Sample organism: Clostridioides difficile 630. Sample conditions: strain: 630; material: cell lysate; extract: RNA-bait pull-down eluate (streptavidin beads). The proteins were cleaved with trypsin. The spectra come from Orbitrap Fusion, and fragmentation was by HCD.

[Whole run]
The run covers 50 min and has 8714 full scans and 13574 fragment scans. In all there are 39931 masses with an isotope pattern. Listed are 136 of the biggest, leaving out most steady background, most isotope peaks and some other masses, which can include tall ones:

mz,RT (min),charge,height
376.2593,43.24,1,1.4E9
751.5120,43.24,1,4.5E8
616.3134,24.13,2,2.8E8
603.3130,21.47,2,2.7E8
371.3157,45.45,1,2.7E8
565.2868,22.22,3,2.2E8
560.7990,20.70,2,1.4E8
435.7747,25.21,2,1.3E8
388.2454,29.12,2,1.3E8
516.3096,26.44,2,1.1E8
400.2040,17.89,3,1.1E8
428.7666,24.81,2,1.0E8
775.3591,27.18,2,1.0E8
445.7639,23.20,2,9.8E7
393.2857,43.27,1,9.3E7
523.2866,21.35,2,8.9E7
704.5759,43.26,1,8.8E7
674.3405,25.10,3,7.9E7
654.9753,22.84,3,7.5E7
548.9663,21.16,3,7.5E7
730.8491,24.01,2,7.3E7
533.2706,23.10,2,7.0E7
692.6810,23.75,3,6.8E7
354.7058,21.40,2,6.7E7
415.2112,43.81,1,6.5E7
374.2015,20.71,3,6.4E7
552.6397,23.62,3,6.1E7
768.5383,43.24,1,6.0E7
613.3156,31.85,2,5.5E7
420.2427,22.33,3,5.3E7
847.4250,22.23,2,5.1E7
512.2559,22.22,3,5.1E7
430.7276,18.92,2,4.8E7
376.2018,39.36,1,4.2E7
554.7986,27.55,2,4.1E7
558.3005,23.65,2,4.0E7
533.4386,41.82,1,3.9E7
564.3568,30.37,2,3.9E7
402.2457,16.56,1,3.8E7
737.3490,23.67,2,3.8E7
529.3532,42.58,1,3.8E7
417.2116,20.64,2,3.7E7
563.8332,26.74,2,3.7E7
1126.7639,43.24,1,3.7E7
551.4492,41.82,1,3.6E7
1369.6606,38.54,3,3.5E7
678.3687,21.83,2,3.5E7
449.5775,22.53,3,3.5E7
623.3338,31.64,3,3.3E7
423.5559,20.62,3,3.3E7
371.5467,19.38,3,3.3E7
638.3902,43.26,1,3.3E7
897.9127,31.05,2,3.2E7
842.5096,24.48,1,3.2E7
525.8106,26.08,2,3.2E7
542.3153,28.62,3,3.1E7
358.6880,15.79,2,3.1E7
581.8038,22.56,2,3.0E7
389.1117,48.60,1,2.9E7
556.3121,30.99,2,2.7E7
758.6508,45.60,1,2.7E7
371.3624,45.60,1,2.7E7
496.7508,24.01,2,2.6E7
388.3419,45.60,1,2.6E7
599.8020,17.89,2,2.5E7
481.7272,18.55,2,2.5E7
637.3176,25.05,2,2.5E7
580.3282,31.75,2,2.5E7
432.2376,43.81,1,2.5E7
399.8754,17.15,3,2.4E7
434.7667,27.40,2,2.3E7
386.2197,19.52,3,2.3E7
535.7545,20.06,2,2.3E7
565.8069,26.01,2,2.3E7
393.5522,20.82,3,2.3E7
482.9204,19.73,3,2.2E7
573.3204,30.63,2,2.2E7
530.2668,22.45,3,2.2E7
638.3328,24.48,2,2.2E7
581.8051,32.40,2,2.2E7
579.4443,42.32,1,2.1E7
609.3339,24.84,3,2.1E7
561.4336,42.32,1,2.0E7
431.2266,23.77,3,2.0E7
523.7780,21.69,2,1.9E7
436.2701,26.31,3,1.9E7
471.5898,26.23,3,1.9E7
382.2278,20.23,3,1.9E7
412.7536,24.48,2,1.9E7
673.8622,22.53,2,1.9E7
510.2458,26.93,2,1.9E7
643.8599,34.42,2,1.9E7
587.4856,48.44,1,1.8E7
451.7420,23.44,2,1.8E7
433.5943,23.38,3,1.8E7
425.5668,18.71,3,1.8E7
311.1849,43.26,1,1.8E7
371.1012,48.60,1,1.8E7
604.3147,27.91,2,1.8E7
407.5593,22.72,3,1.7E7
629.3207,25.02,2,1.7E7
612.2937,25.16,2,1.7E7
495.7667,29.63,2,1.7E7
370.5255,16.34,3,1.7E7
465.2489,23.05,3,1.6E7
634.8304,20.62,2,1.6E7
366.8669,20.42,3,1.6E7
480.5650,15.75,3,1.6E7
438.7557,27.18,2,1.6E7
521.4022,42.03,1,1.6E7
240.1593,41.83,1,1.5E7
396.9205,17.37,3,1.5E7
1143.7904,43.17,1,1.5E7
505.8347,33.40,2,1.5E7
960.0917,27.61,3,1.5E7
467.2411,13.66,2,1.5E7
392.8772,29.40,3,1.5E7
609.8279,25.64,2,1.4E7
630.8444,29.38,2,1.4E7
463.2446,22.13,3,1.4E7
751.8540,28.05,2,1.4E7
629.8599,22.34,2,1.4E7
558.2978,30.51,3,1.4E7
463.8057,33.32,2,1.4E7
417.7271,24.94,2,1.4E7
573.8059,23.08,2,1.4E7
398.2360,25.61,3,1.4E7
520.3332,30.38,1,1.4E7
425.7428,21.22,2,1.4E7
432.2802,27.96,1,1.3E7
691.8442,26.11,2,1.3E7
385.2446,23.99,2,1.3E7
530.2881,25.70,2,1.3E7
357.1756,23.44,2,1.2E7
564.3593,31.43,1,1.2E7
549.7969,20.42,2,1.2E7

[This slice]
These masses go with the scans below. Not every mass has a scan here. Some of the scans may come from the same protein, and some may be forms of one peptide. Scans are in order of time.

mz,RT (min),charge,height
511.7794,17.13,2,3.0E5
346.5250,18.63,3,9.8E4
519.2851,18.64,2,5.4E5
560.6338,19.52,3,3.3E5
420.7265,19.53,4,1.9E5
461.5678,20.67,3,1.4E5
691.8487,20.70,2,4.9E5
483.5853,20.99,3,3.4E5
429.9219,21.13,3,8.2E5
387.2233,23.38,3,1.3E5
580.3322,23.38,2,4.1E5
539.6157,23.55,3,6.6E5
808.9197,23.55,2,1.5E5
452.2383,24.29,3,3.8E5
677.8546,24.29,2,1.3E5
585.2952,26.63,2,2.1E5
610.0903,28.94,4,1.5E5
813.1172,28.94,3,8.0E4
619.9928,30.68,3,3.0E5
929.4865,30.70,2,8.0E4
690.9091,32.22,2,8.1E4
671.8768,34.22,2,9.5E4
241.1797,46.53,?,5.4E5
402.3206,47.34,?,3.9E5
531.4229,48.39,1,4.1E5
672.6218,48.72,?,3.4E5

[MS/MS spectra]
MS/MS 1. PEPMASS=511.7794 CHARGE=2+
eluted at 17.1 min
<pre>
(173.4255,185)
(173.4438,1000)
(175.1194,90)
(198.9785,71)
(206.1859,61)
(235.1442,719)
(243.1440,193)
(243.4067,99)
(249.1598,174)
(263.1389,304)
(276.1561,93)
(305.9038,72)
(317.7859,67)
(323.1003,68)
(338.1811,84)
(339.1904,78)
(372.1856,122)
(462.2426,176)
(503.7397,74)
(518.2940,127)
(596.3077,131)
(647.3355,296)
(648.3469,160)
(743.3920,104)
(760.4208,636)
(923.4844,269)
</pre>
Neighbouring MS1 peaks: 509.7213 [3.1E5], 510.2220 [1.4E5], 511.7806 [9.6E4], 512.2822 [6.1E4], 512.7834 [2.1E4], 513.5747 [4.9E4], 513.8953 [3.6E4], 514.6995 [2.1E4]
Ranked matches:
1. VYLENKEK [fairly confident]
Fragment annotation: y2 276.1561; y4 518.2940; y5 647.3355; y6 760.4208; y7 923.4844; y7 2+ 462.2426; b2 263.1389; y6-NH3 743.3920; a2 235.1442; internal NK 243.1440; internal ENK 372.1856

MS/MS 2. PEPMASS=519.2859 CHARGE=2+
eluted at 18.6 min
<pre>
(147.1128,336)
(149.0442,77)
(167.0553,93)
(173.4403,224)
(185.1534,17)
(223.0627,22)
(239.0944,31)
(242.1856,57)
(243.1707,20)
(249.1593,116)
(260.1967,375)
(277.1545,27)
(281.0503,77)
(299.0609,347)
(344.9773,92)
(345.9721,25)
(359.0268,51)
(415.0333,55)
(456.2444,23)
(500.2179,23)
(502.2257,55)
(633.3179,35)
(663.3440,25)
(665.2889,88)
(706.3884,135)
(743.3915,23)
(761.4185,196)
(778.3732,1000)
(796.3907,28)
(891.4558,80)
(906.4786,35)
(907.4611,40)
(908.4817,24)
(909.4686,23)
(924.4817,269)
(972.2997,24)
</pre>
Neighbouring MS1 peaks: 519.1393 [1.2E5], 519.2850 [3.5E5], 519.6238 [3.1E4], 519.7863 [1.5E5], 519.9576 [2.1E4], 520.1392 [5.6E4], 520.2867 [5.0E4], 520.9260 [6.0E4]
Ranked matches:
1. IYTREDIK [confident]
Fragment annotation: y1 147.1128; y2 260.1967; y6 761.4185; y7 924.4817; b2 277.1545; b5 663.3440; b6 778.3732; b7 891.4558; y2-H2O 242.1856; y2-NH3 243.1707; a2 249.1593; internal TRED 502.2257

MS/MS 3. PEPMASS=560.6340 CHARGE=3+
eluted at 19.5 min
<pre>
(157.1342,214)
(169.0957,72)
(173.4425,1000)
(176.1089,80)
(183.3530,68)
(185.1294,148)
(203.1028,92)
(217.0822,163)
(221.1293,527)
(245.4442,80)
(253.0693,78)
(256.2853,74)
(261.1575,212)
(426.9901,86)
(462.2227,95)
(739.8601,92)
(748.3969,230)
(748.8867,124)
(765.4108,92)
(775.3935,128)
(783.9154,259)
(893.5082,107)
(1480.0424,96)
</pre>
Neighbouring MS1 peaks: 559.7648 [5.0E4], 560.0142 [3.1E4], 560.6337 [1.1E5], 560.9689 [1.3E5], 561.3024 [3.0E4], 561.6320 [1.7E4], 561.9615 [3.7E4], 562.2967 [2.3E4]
Ranked matches:
1. IATEEDKKVYLENK [fairly confident]
Fragment annotation: y2 261.1575; y6 765.4108; y7 893.5082; y12 2+ 748.3969; y13 2+ 783.9154; b2 185.1294; y12-NH3 2+ 739.8601; y13-NH3 2+ 775.3935; a2 157.1342

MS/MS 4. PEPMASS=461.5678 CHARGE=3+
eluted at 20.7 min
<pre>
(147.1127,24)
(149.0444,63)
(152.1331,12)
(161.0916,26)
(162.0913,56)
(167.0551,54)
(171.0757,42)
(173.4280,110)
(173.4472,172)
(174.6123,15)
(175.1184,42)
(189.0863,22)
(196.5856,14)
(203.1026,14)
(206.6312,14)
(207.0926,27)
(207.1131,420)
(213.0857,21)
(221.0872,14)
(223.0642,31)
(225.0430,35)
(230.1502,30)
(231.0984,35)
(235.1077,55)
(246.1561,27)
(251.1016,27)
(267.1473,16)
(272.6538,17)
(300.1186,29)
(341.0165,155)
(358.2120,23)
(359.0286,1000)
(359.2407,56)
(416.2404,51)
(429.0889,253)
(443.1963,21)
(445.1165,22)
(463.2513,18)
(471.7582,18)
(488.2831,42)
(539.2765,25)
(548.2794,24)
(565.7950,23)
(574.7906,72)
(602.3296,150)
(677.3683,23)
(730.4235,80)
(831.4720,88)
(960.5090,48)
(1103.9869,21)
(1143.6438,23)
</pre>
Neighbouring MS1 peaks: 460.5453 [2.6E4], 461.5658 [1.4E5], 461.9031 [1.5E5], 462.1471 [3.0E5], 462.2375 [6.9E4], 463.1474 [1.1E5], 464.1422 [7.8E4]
Ranked matches:
1. SFSTETKNELAR [confident]
Fragment annotation: y1 175.1184; y2 246.1561; y3 359.2407; y4 488.2831; y5 602.3296; y6 730.4235; y7 831.4720; y7 2+ 416.2404; y8 960.5090; y10 2+ 574.7906; b2 235.1077; y8-H2O 2+ 471.7582; y10-H2O 2+ 565.7950; a2 207.1131

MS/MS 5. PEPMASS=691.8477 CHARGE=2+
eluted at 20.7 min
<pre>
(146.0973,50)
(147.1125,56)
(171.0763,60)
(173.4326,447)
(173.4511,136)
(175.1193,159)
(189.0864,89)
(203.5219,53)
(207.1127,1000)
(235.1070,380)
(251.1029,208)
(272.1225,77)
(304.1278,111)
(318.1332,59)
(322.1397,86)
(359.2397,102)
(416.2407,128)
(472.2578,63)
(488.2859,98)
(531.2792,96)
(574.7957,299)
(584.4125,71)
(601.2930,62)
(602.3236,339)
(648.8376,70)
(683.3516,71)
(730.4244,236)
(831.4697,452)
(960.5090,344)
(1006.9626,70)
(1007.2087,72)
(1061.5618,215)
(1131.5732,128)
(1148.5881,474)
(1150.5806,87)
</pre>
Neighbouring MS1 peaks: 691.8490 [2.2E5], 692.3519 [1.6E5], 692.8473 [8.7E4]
Same neutral mass as scan 4, at another charge and at about the same time. Recurring here: that scan's y3, y4, y5, y6, y7, y7 2+, y8 and y10 2+.
Ranked matches:
1. SFSTETKNELAR [confident]
Fragment annotation: y1 175.1193; y3 359.2397; y4 488.2859; y5 602.3236; y6 730.4244; y7 831.4697; y7 2+ 416.2407; y8 960.5090; y9 1061.5618; y9 2+ 531.2792; y10 1148.5881; y10 2+ 574.7957; b2 235.1070; b3 322.1397; y10-NH3 1131.5732; b3-H2O 304.1278; a2 207.1127; internal ST-H2O 171.0763; internal ST 189.0864

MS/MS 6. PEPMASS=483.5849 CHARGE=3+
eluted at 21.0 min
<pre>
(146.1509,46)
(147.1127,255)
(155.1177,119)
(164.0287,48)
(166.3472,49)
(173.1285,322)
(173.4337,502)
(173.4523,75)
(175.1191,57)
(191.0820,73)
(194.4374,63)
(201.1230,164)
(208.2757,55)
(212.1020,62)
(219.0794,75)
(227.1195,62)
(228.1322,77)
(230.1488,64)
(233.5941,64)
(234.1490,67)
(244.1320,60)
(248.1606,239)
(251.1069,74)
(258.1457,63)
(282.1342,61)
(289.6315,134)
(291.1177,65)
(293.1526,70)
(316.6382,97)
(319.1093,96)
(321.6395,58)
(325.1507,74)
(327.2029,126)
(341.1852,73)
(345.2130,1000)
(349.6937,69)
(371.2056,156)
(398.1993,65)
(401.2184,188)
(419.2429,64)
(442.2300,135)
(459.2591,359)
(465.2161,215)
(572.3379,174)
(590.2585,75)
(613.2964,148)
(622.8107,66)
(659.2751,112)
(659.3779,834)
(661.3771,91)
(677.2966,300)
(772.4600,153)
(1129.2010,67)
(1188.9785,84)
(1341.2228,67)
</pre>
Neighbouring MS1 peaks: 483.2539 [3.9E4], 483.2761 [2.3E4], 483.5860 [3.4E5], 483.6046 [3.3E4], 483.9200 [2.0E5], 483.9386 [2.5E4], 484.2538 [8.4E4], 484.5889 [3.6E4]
Ranked matches:
1. M(ox)AKDQSLSLNPTK [confident]
Fragment annotation: y1 147.1127; y2 248.1606; y3 345.2130; y4 459.2591; y5 572.3379; y6 659.3779; y7 772.4600; b2 219.0794; b5 590.2585; b6 677.2966; y2-H2O 230.1488; y3-H2O 327.2029; y4-NH3 442.2300; b6-CH4SO 613.2964; b6-H2O 659.2751; a2 191.0820; internal SL-CO 173.1285; internal SL 201.1230; internal NP 212.1020; internal LN 228.1322

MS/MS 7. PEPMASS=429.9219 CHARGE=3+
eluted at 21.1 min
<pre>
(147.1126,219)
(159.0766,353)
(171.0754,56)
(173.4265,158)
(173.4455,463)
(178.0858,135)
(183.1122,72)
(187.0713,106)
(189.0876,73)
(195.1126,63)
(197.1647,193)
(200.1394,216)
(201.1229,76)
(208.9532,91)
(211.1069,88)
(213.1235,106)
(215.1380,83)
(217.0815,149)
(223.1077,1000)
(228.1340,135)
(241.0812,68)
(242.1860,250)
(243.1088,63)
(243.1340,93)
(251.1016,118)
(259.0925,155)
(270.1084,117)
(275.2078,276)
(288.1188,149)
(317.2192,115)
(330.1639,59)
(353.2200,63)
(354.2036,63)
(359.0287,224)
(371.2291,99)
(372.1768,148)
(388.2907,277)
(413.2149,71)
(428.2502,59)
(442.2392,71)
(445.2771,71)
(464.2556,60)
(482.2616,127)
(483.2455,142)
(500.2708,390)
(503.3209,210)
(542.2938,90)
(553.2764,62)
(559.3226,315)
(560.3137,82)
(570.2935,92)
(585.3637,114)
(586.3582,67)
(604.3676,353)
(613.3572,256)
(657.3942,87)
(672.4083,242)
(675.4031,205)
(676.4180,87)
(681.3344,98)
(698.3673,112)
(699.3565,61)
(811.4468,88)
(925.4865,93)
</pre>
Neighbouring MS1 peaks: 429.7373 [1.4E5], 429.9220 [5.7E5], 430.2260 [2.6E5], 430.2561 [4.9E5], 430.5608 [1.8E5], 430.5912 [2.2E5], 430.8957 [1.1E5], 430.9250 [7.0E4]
Ranked matches:
1. KIEEIATDLKK [confident]
Fragment annotation: y1 147.1126; y2 275.2078; y3 388.2907; y4 503.3209; y5 604.3676; y6 675.4031; b2 242.1860; b3 371.2291; b4 500.2708; b5 613.3572; y5-H2O 586.3582; y6-H2O 657.3942; b3-H2O 353.2200; b3-NH3 354.2036; b4-H2O 482.2616; b4-NH3 483.2455; a5 585.3637; internal ATD-H2O 270.1084; internal ATD 288.1188; internal TDL 330.1639; internal IEE 372.1768

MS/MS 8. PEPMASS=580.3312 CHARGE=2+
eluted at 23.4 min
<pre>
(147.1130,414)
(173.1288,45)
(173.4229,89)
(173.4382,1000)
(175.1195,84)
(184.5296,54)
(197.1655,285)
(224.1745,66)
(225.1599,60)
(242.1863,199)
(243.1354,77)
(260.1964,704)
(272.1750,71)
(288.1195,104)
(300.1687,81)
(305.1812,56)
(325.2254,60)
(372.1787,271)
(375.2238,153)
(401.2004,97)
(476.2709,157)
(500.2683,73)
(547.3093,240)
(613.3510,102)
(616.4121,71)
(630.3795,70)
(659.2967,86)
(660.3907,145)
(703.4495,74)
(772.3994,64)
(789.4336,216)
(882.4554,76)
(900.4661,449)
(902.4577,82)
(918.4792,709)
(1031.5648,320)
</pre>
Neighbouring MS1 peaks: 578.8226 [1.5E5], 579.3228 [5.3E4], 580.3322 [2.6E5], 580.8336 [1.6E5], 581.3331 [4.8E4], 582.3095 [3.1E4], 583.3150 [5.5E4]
Against scan 7, this peptide measures about 128.10 Da lighter. Shared peaks include scan 7's b2, b4, b5 and y1. Shifted by that mass: scan 7's y3 to 260.1964 (y2 here), y4 to 375.2238 (y3 here), y5 to 476.2709 (y4 here), y6 to 547.3093 (y5 here).
Ranked matches:
1. KIEEIATDLK [confident]
Fragment annotation: y1 147.1130; y2 260.1964; y3 375.2238; y4 476.2709; y5 547.3093; y6 660.3907; y7 789.4336; y8 918.4792; y9 1031.5648; b2 242.1863; b4 500.2683; b5 613.3510; b8 900.4661; y7-NH3 772.3994; b2-H2O 224.1745; b2-NH3 225.1599; b8-H2O 882.4554; internal IE 243.1354; internal ATD 288.1195; internal IEE 372.1787; internal IATD 401.2004

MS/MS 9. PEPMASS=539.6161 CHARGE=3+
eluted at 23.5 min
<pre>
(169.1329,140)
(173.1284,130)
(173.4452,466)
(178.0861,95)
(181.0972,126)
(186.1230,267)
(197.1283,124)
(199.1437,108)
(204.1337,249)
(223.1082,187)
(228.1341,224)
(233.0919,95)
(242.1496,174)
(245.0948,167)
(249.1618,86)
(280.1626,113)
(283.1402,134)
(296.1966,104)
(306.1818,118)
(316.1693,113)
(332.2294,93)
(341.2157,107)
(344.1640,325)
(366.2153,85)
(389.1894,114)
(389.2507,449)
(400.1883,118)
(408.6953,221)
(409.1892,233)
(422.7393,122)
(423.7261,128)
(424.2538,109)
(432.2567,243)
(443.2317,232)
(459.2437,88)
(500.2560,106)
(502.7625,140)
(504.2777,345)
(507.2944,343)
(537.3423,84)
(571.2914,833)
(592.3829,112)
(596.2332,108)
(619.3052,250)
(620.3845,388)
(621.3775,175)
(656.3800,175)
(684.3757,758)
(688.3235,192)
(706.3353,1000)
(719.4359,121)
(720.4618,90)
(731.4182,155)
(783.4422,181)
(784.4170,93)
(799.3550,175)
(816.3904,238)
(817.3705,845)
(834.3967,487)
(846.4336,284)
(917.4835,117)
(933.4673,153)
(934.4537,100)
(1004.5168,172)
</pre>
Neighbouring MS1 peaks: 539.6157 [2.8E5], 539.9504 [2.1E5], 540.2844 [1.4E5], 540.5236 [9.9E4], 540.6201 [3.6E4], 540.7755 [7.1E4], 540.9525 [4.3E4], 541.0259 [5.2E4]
Ranked matches:
1. M(ox)PVVGALVQSDDGKGK [confident]
Fragment annotation: y2 204.1337; y3 332.2294; y4 389.2507; y5 504.2777; y6 619.3052; y7 706.3353; y8 834.3967; y9 933.4673; b2 245.0948; b3 344.1640; b4 443.2317; b5 500.2560; b6 571.2914; b7 684.3757; b8 783.4422; y2-H2O 186.1230; y7-H2O 688.3235; y8-H2O 816.3904; y8-NH3 817.3705; y8-H2O 2+ 408.6953; y8-NH3 2+ 409.1892; b2-CH4SO 181.0972; b6-CH4SO 507.2944; a3 316.1693; a7 656.3800; internal PV-CO 169.1329; internal PV 197.1283; internal VV 199.1437; internal VQ 228.1341; internal GAL 242.1496; internal PVV 296.1966; internal LVQ 341.2157; internal PVVGA 424.2538; internal PVVGAL 537.3423

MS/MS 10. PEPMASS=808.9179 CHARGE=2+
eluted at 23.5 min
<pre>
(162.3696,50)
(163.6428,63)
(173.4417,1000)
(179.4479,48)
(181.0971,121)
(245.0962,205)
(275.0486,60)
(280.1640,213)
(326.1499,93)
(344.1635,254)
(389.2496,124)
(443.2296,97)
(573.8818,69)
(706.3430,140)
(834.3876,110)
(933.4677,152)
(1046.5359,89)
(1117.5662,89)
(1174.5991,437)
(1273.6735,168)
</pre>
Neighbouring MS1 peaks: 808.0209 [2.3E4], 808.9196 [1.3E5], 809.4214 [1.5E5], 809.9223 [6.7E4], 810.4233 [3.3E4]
Same neutral mass as scan 9, at another charge and at about the same time. Shared peaks include that scan's b2, b3, b4, y4, y7, y8 and y9.
Ranked matches:
1. M(ox)PVVGALVQSDDGKGK [confident]
Fragment annotation: y4 389.2496; y7 706.3430; y8 834.3876; y9 933.4677; y10 1046.5359; y11 1117.5662; y12 1174.5991; y13 1273.6735; b2 245.0962; b3 344.1635; b4 443.2296; b2-CH4SO 181.0971; b3-CH4SO 280.1640; b3-H2O 326.1499

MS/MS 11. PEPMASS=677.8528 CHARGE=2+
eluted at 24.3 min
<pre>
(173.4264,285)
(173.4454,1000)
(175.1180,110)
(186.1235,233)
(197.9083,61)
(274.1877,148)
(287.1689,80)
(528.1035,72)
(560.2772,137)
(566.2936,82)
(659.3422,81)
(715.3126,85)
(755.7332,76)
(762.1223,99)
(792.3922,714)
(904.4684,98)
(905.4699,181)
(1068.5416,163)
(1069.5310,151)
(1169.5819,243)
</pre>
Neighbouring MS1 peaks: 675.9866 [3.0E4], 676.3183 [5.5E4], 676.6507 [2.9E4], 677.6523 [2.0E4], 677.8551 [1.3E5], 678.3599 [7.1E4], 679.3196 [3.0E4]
Ranked matches:
1. GKTYLPEYEVR [confident]
Fragment annotation: y1 175.1180; y2 274.1877; y4 566.2936; y6 792.3922; y7 905.4699; y8 1068.5416; y9 1169.5819; b2 186.1235; b3 287.1689

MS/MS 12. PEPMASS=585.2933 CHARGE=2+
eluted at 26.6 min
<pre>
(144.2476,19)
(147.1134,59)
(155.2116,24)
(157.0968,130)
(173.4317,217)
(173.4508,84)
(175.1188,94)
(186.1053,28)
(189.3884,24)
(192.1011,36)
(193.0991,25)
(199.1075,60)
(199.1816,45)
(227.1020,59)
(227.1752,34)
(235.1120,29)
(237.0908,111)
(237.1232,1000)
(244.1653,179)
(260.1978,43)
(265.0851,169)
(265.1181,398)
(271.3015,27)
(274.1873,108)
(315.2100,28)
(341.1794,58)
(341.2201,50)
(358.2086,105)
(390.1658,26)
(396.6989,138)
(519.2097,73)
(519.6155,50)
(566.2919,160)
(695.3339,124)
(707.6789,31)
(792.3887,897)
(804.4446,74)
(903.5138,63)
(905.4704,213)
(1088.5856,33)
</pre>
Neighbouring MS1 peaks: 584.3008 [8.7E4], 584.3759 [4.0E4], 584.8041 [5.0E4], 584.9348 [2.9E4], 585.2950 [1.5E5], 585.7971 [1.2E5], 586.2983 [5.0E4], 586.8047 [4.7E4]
Relative to scan 11, the neutral mass is about 185.12 Da lighter. Recurring here: scan 11's y1, y2, y4, y6 and y7.
Ranked matches:
1. TYLPEYEVR [confident]
Fragment annotation: y1 175.1188; y2 274.1873; y4 566.2919; y5 695.3339; y6 792.3887; y6 2+ 396.6989; y7 905.4704; b2 265.1181; a2 237.1232; internal PE-CO 199.1075; internal PE 227.1020; internal PEY 390.1658; internal PEYE 519.2097

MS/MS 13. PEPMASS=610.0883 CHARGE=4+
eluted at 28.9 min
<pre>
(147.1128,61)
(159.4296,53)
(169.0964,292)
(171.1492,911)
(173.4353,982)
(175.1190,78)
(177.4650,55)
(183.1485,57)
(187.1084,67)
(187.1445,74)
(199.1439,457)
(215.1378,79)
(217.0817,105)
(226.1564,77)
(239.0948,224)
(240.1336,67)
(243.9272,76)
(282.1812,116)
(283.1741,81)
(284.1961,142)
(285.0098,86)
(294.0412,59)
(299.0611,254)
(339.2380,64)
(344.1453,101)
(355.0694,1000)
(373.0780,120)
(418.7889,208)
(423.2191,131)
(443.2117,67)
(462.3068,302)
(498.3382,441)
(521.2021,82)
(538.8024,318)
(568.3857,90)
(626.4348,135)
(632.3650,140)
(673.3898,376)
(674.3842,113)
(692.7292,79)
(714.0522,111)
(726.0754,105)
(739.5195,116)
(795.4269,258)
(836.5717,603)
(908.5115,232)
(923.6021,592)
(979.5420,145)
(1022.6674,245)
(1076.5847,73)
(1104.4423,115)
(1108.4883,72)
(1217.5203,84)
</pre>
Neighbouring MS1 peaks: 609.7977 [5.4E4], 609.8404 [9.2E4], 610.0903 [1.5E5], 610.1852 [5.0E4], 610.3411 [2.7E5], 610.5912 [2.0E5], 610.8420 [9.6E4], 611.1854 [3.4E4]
Ranked matches:
1. VVVGPKDM(ox)DESELVSPLKPIIR [fairly confident]
Fragment annotation: y1 175.1190; y4 498.3382; y5 626.4348; y6 739.5195; y7 836.5717; y7 2+ 418.7889; y8 923.6021; y8 2+ 462.3068; y9 1022.6674; y10 2+ 568.3857; y19 3+ 714.0522; b2 199.1439; b6-NH3 2+ 282.1812; a2 171.1492; internal VS-H2O 169.0964; internal VS 187.1084; internal ES 217.0817; internal PK 226.1564; internal GPK 283.1741; internal PLK 339.2380

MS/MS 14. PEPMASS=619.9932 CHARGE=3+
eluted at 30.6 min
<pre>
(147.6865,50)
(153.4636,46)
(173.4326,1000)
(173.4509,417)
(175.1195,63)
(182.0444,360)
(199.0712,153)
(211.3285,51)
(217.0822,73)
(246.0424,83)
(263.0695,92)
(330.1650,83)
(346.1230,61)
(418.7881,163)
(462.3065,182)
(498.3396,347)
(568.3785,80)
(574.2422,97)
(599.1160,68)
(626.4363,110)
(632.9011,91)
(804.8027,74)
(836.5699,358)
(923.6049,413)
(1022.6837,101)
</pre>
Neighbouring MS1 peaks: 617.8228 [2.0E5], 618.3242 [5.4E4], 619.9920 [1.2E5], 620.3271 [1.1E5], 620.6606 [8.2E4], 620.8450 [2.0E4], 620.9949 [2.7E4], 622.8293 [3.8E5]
Compared with scan 13, the neutral mass is about 579.37 Da lighter. Shared peaks include that scan's y4, y5, y7, y7 2+, y8, y8 2+, y9 and y10 2+.
Ranked matches:
1. DM(ox)DESELVSPLKPIIR [confident]
Fragment annotation: y1 175.1195; y4 498.3396; y5 626.4363; y7 836.5699; y7 2+ 418.7881; y8 923.6049; y8 2+ 462.3065; y9 1022.6837; y10 2+ 568.3785; y11 2+ 632.9011; b2 263.0695; b2-CH4SO 199.0712; internal ES 217.0822; internal SEL 330.1650; internal ESE 346.1230

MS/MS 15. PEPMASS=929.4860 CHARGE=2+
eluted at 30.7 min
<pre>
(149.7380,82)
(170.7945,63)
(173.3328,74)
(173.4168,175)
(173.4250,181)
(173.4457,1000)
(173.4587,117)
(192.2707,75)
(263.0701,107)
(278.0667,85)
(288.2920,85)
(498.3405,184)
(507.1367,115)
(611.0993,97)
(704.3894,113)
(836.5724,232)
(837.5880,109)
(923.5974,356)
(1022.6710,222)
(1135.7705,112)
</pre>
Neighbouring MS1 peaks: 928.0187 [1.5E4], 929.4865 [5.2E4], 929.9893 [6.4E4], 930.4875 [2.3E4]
The same neutral mass as scan 14, at another charge and at about the same time. Recurring here: that scan's b2, y4, y7, y8 and y9.
Ranked matches:
1. DM(ox)DESELVSPLKPIIR [fairly confident]
Fragment annotation: y4 498.3405; y7 836.5724; y8 923.5974; y9 1022.6710; y10 1135.7705; b2 263.0701; b4 507.1367

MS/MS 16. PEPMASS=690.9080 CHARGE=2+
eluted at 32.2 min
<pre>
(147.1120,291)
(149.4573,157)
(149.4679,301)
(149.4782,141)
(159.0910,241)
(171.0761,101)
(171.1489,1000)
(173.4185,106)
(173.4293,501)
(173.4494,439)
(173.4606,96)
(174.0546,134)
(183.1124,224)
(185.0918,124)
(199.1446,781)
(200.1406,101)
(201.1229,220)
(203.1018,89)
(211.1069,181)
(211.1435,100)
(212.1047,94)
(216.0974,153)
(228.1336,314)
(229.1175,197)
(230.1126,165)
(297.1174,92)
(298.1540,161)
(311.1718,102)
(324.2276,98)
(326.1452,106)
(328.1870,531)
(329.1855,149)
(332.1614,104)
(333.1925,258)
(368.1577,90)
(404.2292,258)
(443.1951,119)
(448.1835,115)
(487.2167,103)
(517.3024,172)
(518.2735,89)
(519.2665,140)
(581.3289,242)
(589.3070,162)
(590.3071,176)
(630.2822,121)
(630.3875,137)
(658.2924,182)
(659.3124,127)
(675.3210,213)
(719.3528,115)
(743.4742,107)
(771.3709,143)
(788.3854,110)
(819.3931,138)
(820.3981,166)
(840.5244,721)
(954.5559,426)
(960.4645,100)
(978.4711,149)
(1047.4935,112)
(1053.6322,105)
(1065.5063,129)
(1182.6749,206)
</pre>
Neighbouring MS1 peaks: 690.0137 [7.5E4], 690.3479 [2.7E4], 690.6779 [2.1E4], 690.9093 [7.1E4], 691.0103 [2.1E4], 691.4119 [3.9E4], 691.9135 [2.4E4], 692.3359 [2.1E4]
Ranked matches:
1. VVEVNPLLEQIK [confident]
Fragment annotation: y1 147.1120; y4 517.3024; y5 630.3875; y6 743.4742; y7 840.5244; y8 954.5559; y9 1053.6322; y10 1182.6749; b2 199.1446; b3 328.1870; a2 171.1489; internal VNP 311.1718; internal PLL 324.2276; internal PLLEQ 581.3289

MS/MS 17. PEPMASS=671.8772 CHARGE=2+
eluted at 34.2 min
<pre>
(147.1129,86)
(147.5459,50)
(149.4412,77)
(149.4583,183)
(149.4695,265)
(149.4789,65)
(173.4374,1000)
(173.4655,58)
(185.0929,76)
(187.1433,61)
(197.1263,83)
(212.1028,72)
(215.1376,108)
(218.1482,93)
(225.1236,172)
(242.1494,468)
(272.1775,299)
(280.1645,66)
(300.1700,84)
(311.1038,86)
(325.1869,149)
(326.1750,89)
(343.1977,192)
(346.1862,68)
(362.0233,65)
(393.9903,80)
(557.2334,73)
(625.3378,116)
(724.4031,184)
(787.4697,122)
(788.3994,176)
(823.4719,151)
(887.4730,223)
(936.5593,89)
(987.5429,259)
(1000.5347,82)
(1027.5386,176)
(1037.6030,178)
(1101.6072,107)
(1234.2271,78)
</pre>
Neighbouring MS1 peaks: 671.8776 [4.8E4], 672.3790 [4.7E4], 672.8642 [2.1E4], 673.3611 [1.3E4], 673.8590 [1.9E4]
Ranked matches:
1. IQTIVYM(ox)FLAK [confident]
Fragment annotation: y1 147.1129; y2 218.1482; y5 625.3378; y6 788.3994; y7 887.4730; y9 1101.6072; b2 242.1494; b3 343.1977; y6-CH4SO 724.4031; y7-CH4SO 823.4719; y8-CH4SO 936.5593; y9-CH4SO 1037.6030; b2-NH3 225.1236; b3-H2O 325.1869; b3-NH3 326.1750

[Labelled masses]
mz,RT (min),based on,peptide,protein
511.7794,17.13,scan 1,VYLENKEK,YaaT-like protein involved in sporulation or related to DNA replication (Q181E9)
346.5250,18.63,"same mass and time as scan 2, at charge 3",IYTREDIK,YaaT-like protein involved in sporulation or related to DNA replication (Q181E9)
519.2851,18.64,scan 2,IYTREDIK,YaaT-like protein involved in sporulation or related to DNA replication (Q181E9)
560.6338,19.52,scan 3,IATEEDKKVYLENK,YaaT-like protein involved in sporulation or related to DNA replication (Q181E9)
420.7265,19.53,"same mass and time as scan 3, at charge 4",IATEEDKKVYLENK,YaaT-like protein involved in sporulation or related to DNA replication (Q181E9)
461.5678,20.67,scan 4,SFSTETKNELAR,whiA
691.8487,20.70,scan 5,SFSTETKNELAR,whiA
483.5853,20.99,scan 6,M(ox)AKDQSLSLNPTK,YaaT-like protein involved in sporulation or related to DNA replication (Q181E9)
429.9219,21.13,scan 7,KIEEIATDLKK,whiA
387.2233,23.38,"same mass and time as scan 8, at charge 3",KIEEIATDLK,whiA
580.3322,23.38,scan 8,KIEEIATDLK,whiA
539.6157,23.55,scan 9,M(ox)PVVGALVQSDDGKGK,YaaT-like protein involved in sporulation or related to DNA replication (Q181E9)
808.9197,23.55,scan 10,M(ox)PVVGALVQSDDGKGK,YaaT-like protein involved in sporulation or related to DNA replication (Q181E9)
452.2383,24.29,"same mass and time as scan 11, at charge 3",GKTYLPEYEVR,PD-(D/E)XK endonuclease-like domain-containing protein (Q18AP1)
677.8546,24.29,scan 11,GKTYLPEYEVR,PD-(D/E)XK endonuclease-like domain-containing protein (Q18AP1)
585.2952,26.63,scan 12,TYLPEYEVR,PD-(D/E)XK endonuclease-like domain-containing protein (Q18AP1)
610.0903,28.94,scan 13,VVVGPKDM(ox)DESELVSPLKPIIR,YaaT-like protein involved in sporulation or related to DNA replication (Q181E9)
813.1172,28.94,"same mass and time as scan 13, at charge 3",VVVGPKDM(ox)DESELVSPLKPIIR,YaaT-like protein involved in sporulation or related to DNA replication (Q181E9)
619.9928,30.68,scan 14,DM(ox)DESELVSPLKPIIR,YaaT-like protein involved in sporulation or related to DNA replication (Q181E9)
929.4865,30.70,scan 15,DM(ox)DESELVSPLKPIIR,YaaT-like protein involved in sporulation or related to DNA replication (Q181E9)
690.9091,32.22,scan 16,VVEVNPLLEQIK,YaaT-like protein involved in sporulation or related to DNA replication (Q181E9)
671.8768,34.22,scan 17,IQTIVYM(ox)FLAK,PD-(D/E)XK endonuclease-like domain-containing protein (Q18AP1)
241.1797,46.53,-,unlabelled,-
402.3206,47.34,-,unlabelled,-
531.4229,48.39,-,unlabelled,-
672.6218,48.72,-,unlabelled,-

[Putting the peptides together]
- Scans 1, 2, 3, 6, 9, 10, 13, 14, 15 and 16: 8 peptides of YaaT-like protein involved in sporulation or related to DNA replication (CD630_35480, Q181E9). These scans cover residues 44-81, 181-193, 219-246 and 256-263 of its 297 residues.
- Scans 4, 5, 7 and 8: 3 peptides of Probable cell division protein WhiA (whiA, Q180P5). These scans cover residues 2-13 and 303-313 of its 315 residues.
- Scans 11, 12 and 17: 3 peptides of PD-(D/E)XK endonuclease-like domain-containing protein (CD630_10390, Q18AP1). These scans cover residues 98-108 and 151-161 of its 276 residues.